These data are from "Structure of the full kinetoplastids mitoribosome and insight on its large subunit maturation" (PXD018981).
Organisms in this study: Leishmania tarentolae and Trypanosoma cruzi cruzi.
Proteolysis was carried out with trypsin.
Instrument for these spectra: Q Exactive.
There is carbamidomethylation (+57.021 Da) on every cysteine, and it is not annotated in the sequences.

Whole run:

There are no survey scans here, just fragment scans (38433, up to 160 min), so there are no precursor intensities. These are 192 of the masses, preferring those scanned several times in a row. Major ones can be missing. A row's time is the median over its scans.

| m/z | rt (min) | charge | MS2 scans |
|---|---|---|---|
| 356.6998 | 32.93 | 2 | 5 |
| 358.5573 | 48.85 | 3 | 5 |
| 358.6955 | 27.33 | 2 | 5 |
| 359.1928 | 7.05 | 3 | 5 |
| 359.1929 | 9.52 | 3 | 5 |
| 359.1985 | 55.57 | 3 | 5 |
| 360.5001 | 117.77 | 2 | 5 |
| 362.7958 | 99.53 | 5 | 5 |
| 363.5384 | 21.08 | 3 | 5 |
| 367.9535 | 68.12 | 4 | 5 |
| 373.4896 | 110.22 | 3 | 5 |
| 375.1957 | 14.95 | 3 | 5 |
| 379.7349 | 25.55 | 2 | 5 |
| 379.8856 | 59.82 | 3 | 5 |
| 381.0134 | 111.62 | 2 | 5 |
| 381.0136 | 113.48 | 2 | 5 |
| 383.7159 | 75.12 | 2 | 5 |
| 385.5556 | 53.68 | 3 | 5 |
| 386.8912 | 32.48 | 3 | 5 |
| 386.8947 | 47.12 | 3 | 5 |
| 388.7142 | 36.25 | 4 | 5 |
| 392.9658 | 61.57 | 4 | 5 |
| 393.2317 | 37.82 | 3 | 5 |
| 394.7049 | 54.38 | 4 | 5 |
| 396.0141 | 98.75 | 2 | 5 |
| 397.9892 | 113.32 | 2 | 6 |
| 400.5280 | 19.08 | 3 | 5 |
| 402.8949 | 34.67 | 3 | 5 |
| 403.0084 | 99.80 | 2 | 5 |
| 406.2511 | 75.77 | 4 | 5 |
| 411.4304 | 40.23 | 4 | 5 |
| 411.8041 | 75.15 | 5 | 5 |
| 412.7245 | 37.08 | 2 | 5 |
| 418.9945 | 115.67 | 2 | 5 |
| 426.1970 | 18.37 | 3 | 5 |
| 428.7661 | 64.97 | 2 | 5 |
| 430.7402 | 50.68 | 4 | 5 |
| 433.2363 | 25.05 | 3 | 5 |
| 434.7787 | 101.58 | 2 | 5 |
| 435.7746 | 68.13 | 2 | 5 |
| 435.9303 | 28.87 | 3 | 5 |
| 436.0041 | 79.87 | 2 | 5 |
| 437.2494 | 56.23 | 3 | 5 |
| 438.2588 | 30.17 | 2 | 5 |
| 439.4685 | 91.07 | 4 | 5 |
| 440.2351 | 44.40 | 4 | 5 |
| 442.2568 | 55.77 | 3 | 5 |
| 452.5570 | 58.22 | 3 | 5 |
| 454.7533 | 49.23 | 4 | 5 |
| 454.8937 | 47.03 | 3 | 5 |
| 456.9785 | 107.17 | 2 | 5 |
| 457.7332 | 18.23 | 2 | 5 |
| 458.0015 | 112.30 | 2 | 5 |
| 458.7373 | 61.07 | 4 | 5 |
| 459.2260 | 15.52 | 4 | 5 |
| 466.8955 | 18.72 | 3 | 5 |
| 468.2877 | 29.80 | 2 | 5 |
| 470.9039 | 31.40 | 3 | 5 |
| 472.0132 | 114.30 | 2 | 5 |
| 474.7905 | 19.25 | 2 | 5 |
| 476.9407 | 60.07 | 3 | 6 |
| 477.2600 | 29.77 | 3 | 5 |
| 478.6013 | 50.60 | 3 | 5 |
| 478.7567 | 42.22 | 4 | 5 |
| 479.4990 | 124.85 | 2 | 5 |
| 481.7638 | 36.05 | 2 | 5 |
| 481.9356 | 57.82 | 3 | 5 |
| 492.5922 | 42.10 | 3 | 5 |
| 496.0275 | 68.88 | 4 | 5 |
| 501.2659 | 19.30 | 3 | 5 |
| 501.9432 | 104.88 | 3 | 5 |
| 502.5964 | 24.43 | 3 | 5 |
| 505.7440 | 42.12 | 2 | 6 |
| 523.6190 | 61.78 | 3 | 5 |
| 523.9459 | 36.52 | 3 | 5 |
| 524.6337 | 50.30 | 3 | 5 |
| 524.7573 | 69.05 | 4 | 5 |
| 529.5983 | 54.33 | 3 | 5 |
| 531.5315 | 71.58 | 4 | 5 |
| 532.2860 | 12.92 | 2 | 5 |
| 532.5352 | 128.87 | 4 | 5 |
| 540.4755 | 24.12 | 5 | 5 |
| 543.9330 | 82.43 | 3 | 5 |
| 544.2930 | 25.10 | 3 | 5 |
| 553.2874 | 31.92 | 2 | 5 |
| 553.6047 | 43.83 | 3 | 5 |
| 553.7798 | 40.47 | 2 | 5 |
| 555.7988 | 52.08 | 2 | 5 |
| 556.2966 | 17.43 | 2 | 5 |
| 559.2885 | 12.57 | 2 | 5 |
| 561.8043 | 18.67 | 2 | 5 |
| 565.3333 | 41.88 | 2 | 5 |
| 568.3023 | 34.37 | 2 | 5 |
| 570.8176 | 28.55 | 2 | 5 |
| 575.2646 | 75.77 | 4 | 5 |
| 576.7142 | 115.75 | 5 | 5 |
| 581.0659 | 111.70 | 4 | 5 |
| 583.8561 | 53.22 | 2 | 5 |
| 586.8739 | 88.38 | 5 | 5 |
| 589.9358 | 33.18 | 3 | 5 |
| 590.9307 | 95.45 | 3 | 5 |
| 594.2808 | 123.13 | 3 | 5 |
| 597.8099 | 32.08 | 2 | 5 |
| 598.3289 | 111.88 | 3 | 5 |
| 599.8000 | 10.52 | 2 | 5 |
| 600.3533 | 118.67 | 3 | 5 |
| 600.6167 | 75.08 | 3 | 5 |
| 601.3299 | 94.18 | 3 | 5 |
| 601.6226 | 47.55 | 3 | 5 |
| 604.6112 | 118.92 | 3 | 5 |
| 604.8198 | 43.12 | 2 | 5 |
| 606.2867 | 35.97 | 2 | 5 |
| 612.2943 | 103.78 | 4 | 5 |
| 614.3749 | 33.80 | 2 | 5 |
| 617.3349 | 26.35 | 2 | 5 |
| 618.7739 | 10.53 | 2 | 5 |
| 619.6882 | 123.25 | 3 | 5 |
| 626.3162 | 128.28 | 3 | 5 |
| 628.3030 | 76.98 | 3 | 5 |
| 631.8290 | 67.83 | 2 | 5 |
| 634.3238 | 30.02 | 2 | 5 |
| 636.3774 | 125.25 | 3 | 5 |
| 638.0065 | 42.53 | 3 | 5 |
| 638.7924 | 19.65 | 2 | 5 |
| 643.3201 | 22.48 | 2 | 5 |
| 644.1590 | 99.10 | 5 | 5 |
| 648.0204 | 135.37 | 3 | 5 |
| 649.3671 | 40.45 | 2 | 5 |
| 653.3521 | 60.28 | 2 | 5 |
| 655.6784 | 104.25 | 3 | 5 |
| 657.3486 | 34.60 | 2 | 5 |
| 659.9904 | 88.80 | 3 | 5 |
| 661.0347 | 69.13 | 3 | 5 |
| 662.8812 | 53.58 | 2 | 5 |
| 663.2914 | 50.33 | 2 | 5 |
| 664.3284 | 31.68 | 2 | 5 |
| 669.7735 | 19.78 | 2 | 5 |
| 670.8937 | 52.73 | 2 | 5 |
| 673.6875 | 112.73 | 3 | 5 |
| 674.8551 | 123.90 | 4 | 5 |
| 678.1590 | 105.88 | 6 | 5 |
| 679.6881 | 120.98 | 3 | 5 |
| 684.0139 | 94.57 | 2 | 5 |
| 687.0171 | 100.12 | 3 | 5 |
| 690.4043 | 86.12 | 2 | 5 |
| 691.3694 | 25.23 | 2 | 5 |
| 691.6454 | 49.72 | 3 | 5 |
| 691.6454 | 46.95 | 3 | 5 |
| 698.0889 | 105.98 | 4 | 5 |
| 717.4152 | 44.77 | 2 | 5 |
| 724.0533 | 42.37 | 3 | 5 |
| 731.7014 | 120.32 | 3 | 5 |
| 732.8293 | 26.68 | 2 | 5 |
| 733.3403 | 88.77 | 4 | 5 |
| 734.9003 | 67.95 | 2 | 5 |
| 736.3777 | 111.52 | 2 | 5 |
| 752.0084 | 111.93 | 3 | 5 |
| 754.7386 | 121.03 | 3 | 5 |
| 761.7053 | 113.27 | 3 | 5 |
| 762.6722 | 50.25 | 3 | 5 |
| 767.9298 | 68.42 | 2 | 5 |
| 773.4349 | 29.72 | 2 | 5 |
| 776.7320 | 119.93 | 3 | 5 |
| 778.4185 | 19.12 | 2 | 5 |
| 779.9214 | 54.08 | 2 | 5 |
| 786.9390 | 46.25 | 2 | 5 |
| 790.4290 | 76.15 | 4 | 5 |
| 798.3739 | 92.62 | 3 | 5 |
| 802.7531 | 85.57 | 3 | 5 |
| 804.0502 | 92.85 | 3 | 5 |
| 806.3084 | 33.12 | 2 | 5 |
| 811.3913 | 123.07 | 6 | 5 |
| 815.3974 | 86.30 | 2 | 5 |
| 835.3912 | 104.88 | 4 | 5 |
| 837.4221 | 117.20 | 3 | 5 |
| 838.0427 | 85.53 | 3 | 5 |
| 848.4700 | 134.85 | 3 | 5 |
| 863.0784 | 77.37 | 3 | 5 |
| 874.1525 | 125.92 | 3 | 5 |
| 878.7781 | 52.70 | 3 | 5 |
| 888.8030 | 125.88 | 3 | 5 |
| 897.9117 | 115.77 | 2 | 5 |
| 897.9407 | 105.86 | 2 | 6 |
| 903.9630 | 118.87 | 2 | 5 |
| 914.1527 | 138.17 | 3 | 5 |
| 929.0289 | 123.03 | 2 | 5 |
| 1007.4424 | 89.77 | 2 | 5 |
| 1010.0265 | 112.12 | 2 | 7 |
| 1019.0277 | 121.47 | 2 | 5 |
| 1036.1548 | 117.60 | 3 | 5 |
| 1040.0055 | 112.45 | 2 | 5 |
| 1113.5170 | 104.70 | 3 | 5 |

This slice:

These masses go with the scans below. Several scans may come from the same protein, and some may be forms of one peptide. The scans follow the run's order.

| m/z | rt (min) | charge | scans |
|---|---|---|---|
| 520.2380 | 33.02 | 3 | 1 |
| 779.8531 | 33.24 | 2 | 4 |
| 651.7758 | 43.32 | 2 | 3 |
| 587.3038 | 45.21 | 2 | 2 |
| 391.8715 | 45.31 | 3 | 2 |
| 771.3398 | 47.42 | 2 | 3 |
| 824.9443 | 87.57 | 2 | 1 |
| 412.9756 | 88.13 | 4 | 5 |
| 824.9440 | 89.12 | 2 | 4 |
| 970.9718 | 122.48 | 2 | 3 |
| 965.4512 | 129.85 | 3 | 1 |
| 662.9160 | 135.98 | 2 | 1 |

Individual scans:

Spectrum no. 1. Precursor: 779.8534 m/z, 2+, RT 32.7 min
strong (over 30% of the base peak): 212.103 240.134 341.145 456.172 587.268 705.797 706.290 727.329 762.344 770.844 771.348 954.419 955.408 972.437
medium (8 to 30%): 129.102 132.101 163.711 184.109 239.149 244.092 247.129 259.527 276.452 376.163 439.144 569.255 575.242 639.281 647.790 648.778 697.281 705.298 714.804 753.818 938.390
Assigned peaks: int. PNED = 456.172, y5 = 587.268, b8-NH3 = 955.408, parent-NH3^2 = 771.348, b12-NH3^2 = 705.797, parent-H2O^2 = 770.844, int. NP = 212.103, int. PNE = 341.145, b8-H2O = 954.419, b8 = 972.437, b2-NH3 = 240.134, b6-NH3 = 727.329, int. NE = 244.092, b2-H2O = 239.149, y1 = 132.101, b11-H2O^2 = 647.790, b12-H2O^2 = 705.298, y5-H2O = 569.255, y2 = 247.129, int. NP-CO = 184.109
Suggested sequence: QKKEDDNNPNEDL [highly likely, 90%]
From: Uncharacterized protein (ECC02_001355, A0A7J6YFR7, Trypanosoma cruzi)

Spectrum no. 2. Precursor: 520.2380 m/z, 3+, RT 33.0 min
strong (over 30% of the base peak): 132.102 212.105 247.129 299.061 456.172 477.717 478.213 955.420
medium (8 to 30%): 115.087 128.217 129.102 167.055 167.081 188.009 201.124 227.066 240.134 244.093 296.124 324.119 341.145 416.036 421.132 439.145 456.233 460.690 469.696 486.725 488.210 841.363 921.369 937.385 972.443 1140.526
Same neutral mass as scan 1, at another charge and at about the same time. Shared peaks include that scan's b8, y1 and y2.
Assigned peaks: y1 = 132.102, y2 = 247.129, b8-NH3 = 955.420, int. NP = 212.105, b8-NH3^2 = 478.213, int. PNED = 456.172, b8-H2O^2 = 477.717, int. PNE = 341.145, b8^2 = 486.725, b7-NH3 = 841.363, b8 = 972.443, b2-NH3 = 240.134, int. NE = 244.093
Suggested sequence: QKKEDDNNPNEDL [highly likely, 90%]
From: Uncharacterized protein (ECC02_001355, A0A7J6YFR7, Trypanosoma cruzi)

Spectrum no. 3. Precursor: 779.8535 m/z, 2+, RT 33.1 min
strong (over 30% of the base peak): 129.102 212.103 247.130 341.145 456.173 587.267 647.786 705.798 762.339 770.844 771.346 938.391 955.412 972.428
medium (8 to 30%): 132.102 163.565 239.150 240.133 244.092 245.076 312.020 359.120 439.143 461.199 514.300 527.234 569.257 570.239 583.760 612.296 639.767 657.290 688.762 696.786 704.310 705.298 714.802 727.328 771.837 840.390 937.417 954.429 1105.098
Same precursor as scan 1 and at about the same time. Shared peaks include that scan's b8, y1, y2 and y5.
Assigned peaks: y5 = 587.267, b8-NH3 = 955.412, int. PNED = 456.173, int. PNE = 341.145, int. NP = 212.103, b12-NH3^2 = 705.798, parent-NH3^2 = 771.346, b11-H2O^2 = 647.786, parent-H2O^2 = 770.844, b8 = 972.428, y2 = 247.130, b8-H2O = 954.429, b2-H2O = 239.150, b12-H2O^2 = 705.298, b2-NH3 = 240.133, y5-NH3 = 570.239, b10-NH3^2 = 583.760, int. NE = 244.092, b6-NH3 = 727.328, y5-H2O = 569.257, y1 = 132.102, b5-NH3 = 612.296, int. NED = 359.120, b4 = 514.300, b7-H2O = 840.390, int. ED = 245.076
Suggested sequence: QKKEDDNNPNEDL [highly likely, 90%]
From: Uncharacterized protein (ECC02_001355, A0A7J6YFR7, Trypanosoma cruzi)

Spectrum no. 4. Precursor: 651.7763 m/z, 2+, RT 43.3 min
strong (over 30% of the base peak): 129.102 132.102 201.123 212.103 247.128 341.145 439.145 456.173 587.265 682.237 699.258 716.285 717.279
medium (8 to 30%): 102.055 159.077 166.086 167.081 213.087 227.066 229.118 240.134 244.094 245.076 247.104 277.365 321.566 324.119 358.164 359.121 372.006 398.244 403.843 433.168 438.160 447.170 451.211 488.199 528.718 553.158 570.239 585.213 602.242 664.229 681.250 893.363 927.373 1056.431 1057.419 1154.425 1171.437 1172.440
Relative to scan 2, this peptide measures about 256.15 Da lighter. The peaks in common include scan 2's y1 and y2. Shifted by that mass: scan 2's b8 to 716.285 (b6 here).
Assigned peaks: b6-NH3 = 699.258, y2 = 247.128, b6 = 716.285, y1 = 132.102, int. PNED = 456.173, int. NP = 212.103, y5 = 587.265, int. PNE = 341.145, b9^2 = 528.718, b10 13C = 1172.440, b10 = 1171.437, immonium E = 102.055, b8 = 927.373, b2-H2O = 240.134, y5-NH3 = 570.239, int. NE = 244.094, b5 = 602.242, b9 = 1056.431, b10-NH3 = 1154.425, b4 = 488.199, b5-NH3 = 585.213, y3-H2O = 358.164, int. ED-H2O = 227.066, y2-H2O = 229.118, int. ED = 245.076, int. NED = 359.121
Suggested sequence: KEDDNNPNEDL [almost certain, 99%]
From: Uncharacterized protein (ECC02_001355, A0A7J6YFR7, Trypanosoma cruzi)

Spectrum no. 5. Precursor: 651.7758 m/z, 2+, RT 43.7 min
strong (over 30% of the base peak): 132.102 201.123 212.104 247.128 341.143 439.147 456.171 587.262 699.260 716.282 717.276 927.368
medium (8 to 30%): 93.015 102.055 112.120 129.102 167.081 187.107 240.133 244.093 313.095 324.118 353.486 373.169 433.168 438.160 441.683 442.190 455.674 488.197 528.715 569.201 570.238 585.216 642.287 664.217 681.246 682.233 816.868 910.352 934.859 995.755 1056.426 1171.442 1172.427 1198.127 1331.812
Same precursor as scan 4 and at about the same time. The peaks in common include scan 4's b6, b8, b9, b9^2, b10, y1, y2 and y5.
Assigned peaks: b6 = 716.282, b6-NH3 = 699.260, y1 = 132.102, y2 = 247.128, int. PNED = 456.171, int. NP = 212.104, y5 = 587.262, int. PNE = 341.143, b8 = 927.368, b10 = 1171.442, y5-NH3 = 570.238, b9 = 1056.426, b8-NH3 = 910.352, b5-NH3 = 585.216, int. NE = 244.093, b4 = 488.197, immonium E = 102.055, b8-NH3^2 = 455.674, b2-H2O = 240.133, b9^2 = 528.715, b3 = 373.169
Suggested sequence: KEDDNNPNEDL [almost certain, 99%]
From: Uncharacterized protein (ECC02_001355, A0A7J6YFR7, Trypanosoma cruzi)

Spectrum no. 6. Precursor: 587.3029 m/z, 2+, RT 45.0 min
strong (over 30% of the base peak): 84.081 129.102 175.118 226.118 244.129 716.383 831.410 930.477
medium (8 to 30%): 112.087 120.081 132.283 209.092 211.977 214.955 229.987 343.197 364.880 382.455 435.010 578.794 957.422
Assigned peaks: y6 = 831.410, y1 = 175.118, y7 = 930.477, b2 = 244.129, y5 = 716.383, b2-H2O = 226.118, immonium K-NH3 = 84.081, b3 = 343.197, parent-NH3^2 = 578.794, immonium R-NH3 = 112.087
Suggested sequence: DKVDQLYHR [almost certain, 98%]
From: Uncharacterized protein (ECC02_001355, A0A7J6YFR7, Trypanosoma cruzi)

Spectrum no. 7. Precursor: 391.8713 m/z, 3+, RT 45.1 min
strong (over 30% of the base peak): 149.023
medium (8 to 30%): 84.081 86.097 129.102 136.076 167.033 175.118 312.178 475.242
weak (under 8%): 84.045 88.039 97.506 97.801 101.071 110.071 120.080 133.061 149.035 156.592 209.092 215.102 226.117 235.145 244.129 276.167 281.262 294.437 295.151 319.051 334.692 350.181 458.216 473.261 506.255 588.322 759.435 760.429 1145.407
Assigned peaks: immonium L/I = 86.097, y3 = 475.242, y1 = 175.118, immonium K-NH3 = 84.081, immonium Y = 136.076, y2 = 312.178, y4 = 588.322, immonium H = 110.071, immonium Q-NH3 = 84.045, b2-H2O = 226.117, b6^2 = 350.181, immonium Q = 101.071, y2^2 = 156.592, b2 = 244.129, a1 = 88.039, y2-NH3 = 295.151, b4 = 458.216
Suggested sequence: DKVDQLYHR [almost certain, 98%]
From: Uncharacterized protein (ECC02_001355, A0A7J6YFR7, Trypanosoma cruzi)

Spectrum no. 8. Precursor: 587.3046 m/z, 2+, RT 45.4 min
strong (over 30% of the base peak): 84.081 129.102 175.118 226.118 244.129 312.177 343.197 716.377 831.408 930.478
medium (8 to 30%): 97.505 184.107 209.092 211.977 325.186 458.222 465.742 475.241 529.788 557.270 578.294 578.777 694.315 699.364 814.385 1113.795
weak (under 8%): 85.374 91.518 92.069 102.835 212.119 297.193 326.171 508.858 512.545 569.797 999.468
The same neutral mass as scan 7, in a different charge state and at about the same time. Shared peaks include that scan's b2, b4, y1, y2 and y3.
Assigned peaks: y6 = 831.408, y7 = 930.478, b2-H2O = 226.118, y1 = 175.118, b2 = 244.129, immonium K-NH3 = 84.081, y5 = 716.377, y2 = 312.177, b3 = 343.197, y8^2 = 529.788, y3 = 475.241, b3-H2O = 325.186, y6-NH3 = 814.385, parent-H2O^2 = 578.294, b6 = 699.364, y7^2 = 465.742, b4 = 458.222, b3-NH3 = 326.171
Suggested sequence: DKVDQLYHR [almost certain, 99%]
From: Uncharacterized protein (ECC02_001355, A0A7J6YFR7, Trypanosoma cruzi)

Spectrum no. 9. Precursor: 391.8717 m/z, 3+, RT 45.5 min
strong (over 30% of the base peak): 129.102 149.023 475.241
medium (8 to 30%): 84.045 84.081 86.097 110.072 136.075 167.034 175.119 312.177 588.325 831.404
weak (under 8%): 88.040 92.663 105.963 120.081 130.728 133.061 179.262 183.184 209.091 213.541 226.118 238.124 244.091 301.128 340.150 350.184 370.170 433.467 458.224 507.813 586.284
Same precursor as scan 7 and at about the same time. Shared peaks include scan 7's b4, b6^2, y1, y2, y3 and y4.
Assigned peaks: y3 = 475.241, immonium L/I = 86.097, y2 = 312.177, immonium Y = 136.075, immonium K-NH3 = 84.081, y1 = 175.119, immonium Q-NH3 = 84.045, immonium H = 110.072, y4 = 588.325, y6 = 831.404, b6^2 = 350.184, int. DQ = 244.091, b2-H2O = 226.118, a1 = 88.040, y3^2 = 238.124, int. YH = 301.128, b5 = 586.284, b4 = 458.224
Suggested sequence: DKVDQLYHR [almost certain, 99%]
From: Uncharacterized protein (ECC02_001355, A0A7J6YFR7, Trypanosoma cruzi)

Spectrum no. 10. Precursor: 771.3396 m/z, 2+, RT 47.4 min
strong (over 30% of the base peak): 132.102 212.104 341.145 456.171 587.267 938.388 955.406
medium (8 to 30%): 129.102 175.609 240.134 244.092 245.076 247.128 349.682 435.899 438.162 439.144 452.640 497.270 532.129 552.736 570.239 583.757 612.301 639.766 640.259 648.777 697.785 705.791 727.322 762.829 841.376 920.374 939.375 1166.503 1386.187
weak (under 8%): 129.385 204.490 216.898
Relative to scan 2, this peptide measures about 17.03 Da lighter. The peaks in common include that scan's y1 and y2. Moved by the same mass: scan 2's b8 to 955.406.
Assigned peaks: b8 = 955.406, y5 = 587.267, int. PNED = 456.171, int. NP = 212.104, y1 = 132.102, int. PNE = 341.145, b8-NH3 = 938.388, b12^2 = 705.791, b5 = 612.301, b6 = 727.322, b10 = 1166.503, y2 = 247.128, int. NE = 244.092, b2 = 240.134, b11-NH3^2 = 639.766, b4 = 497.270, parent-NH3^2 = 762.829, y5-NH3 = 570.239, int. ED = 245.076, b10^2 = 583.757
Suggested sequence: [-17.0265]-QKKEDDNNPNEDL [almost certain, 99%]
From: Uncharacterized protein (ECC02_001355, A0A7J6YFR7, Trypanosoma cruzi)

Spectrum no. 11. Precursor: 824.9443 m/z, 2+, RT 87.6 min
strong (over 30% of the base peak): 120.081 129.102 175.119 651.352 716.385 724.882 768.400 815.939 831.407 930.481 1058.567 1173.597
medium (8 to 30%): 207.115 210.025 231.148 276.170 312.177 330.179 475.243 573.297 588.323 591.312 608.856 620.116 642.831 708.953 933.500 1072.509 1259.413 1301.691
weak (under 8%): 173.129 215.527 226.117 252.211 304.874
Relative to scan 8, the neutral mass is about 475.28 Da heavier. The peaks in common include that scan's y1, y2, y3, y5, y6 and y7. Moved by the same mass: that scan's b4 to 933.500 (b8 here).
Assigned peaks: y9 = 1173.597, y5 = 716.385, y7 = 930.481, y6 = 831.407, y1 = 175.119, y12^2 = 768.400, y8 = 1058.567, y11^2 = 724.882, immonium F = 120.081, parent-H2O^2 = 815.939, y10^2 = 651.352, int. FK = 276.170, b5 = 591.312, y2 = 312.177, b8 = 933.500, y3 = 475.243, y10 = 1301.691, y4 = 588.323, y10-NH3^2 = 642.831, b3-H2O = 330.179, b5-H2O = 573.297, a2 = 173.129
Suggested sequence: ISFKDKVDQLYHR [almost certain, 99%]
From: Uncharacterized protein (ECC02_001355, A0A7J6YFR7, Trypanosoma cruzi)

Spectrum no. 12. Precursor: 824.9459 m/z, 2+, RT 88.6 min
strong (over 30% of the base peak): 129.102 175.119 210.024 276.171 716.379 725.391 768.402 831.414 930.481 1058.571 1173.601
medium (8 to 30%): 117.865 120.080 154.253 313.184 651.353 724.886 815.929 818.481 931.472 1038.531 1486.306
Same precursor as scan 11. The peaks in common include that scan's y5, y6, y7, y8, y9, y10^2, y11^2 and y12^2.
Assigned peaks: y9 = 1173.601, y5 = 716.379, y7 = 930.481, y1 = 175.119, y12^2 = 768.402, y8 = 1058.571, int. FK = 276.171, y6 = 831.414, y11^2 13C = 725.391, immonium F = 120.080, y11^2 = 724.886, y10^2 = 651.353, b7 = 818.481
Suggested sequence: ISFKDKVDQLYHR [almost certain, 99%]
From: Uncharacterized protein (ECC02_001355, A0A7J6YFR7, Trypanosoma cruzi)

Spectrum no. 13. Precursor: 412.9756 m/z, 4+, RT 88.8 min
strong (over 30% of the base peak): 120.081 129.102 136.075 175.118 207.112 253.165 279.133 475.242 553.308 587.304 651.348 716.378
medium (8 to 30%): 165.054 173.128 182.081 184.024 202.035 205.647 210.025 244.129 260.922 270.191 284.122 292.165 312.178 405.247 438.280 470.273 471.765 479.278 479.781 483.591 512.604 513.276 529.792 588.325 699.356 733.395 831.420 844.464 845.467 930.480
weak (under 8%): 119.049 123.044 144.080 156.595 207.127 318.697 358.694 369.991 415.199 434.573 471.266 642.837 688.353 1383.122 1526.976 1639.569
The same neutral mass as scan 11, in a different charge state. Recurring here: that scan's y1, y2, y3, y4, y5, y6, y7 and y10^2.
Assigned peaks: y3 = 475.242, immonium Y = 136.075, y5 = 716.378, y10^2 = 651.348, immonium F = 120.081, y9^2 = 587.304, y1 = 175.118, y6 = 831.420, y2 = 312.178, y4 = 588.325, y12^3 = 512.604, y5-NH3 = 699.356, y7 = 930.480, y8^2 = 529.792, y11^3 = 483.591, a2 = 173.128, int. KD = 244.129, y5^2 = 358.694, y10-NH3^2 = 642.837, y10^3 = 434.573, y2^2 = 156.595
Suggested sequence: ISFKDKVDQLYHR [almost certain, 99%]
From: Uncharacterized protein (ECC02_001355, A0A7J6YFR7, Trypanosoma cruzi)

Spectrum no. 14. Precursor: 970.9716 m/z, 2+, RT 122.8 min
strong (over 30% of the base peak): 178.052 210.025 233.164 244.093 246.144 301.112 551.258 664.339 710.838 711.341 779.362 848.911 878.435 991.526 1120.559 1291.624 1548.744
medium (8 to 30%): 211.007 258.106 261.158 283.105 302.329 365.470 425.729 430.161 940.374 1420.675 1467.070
Assigned peaks: none
Suggested sequence: unknown

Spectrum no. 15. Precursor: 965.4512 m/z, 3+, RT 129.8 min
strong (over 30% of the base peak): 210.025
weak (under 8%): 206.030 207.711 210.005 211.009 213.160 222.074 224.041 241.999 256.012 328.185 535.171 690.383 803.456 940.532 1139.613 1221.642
Assigned peaks: none
Suggested sequence: no confident match

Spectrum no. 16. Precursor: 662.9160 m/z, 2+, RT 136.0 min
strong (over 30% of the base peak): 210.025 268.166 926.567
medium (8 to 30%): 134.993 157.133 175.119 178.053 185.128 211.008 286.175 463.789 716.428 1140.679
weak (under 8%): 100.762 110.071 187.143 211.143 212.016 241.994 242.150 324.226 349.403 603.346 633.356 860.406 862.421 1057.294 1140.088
Assigned peaks: y8 = 926.567, b3-H2O = 268.166, b2 = 185.128, b3 = 286.175, a2 = 157.133, y1 = 175.119, y6 = 716.428, y8^2 = 463.789, int. LP = 211.143, y5 = 603.346, int. LPL = 324.226
Suggested sequence: ALTLPLLLDTVR [almost certain, 99%]
From: Putative RNA editing complex protein (C3747_91g74, A0A2V2UXP2, Trypanosoma cruzi)

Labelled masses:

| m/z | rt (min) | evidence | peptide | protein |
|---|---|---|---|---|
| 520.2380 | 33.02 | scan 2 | QKKEDDNNPNEDL | Uncharacterized protein (A0A7J6YFR7) |
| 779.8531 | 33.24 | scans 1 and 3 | QKKEDDNNPNEDL | Uncharacterized protein (A0A7J6YFR7) |
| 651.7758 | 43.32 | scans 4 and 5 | KEDDNNPNEDL | Uncharacterized protein (A0A7J6YFR7) |
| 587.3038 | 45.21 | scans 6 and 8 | DKVDQLYHR | Uncharacterized protein (A0A7J6YFR7) |
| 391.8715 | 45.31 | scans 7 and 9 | DKVDQLYHR | Uncharacterized protein (A0A7J6YFR7) |
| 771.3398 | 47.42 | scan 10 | [-17.0265]-QKKEDDNNPNEDL | Uncharacterized protein (A0A7J6YFR7) |
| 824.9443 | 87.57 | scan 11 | ISFKDKVDQLYHR | Uncharacterized protein (A0A7J6YFR7) |
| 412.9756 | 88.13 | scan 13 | ISFKDKVDQLYHR | Uncharacterized protein (A0A7J6YFR7) |
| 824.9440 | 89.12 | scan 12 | ISFKDKVDQLYHR | Uncharacterized protein (A0A7J6YFR7) |
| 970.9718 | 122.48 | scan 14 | not assigned | - |
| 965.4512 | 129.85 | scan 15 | not assigned | - |
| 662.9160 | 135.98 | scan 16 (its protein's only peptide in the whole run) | ALTLPLLLDTVR | Putative RNA editing complex protein (A0A2V2UXP2) (rests on one peptide) |

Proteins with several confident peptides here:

- Scans 1, 2, 3, 4, 5, 6, 7, 8, 9, 10, 11, 12 and 13: 4 peptides of Uncharacterized protein (ECC02_001355, A0A7J6YFR7, Trypanosoma cruzi). These scans cover residues 413-425 and 430-442 of its 442 residues.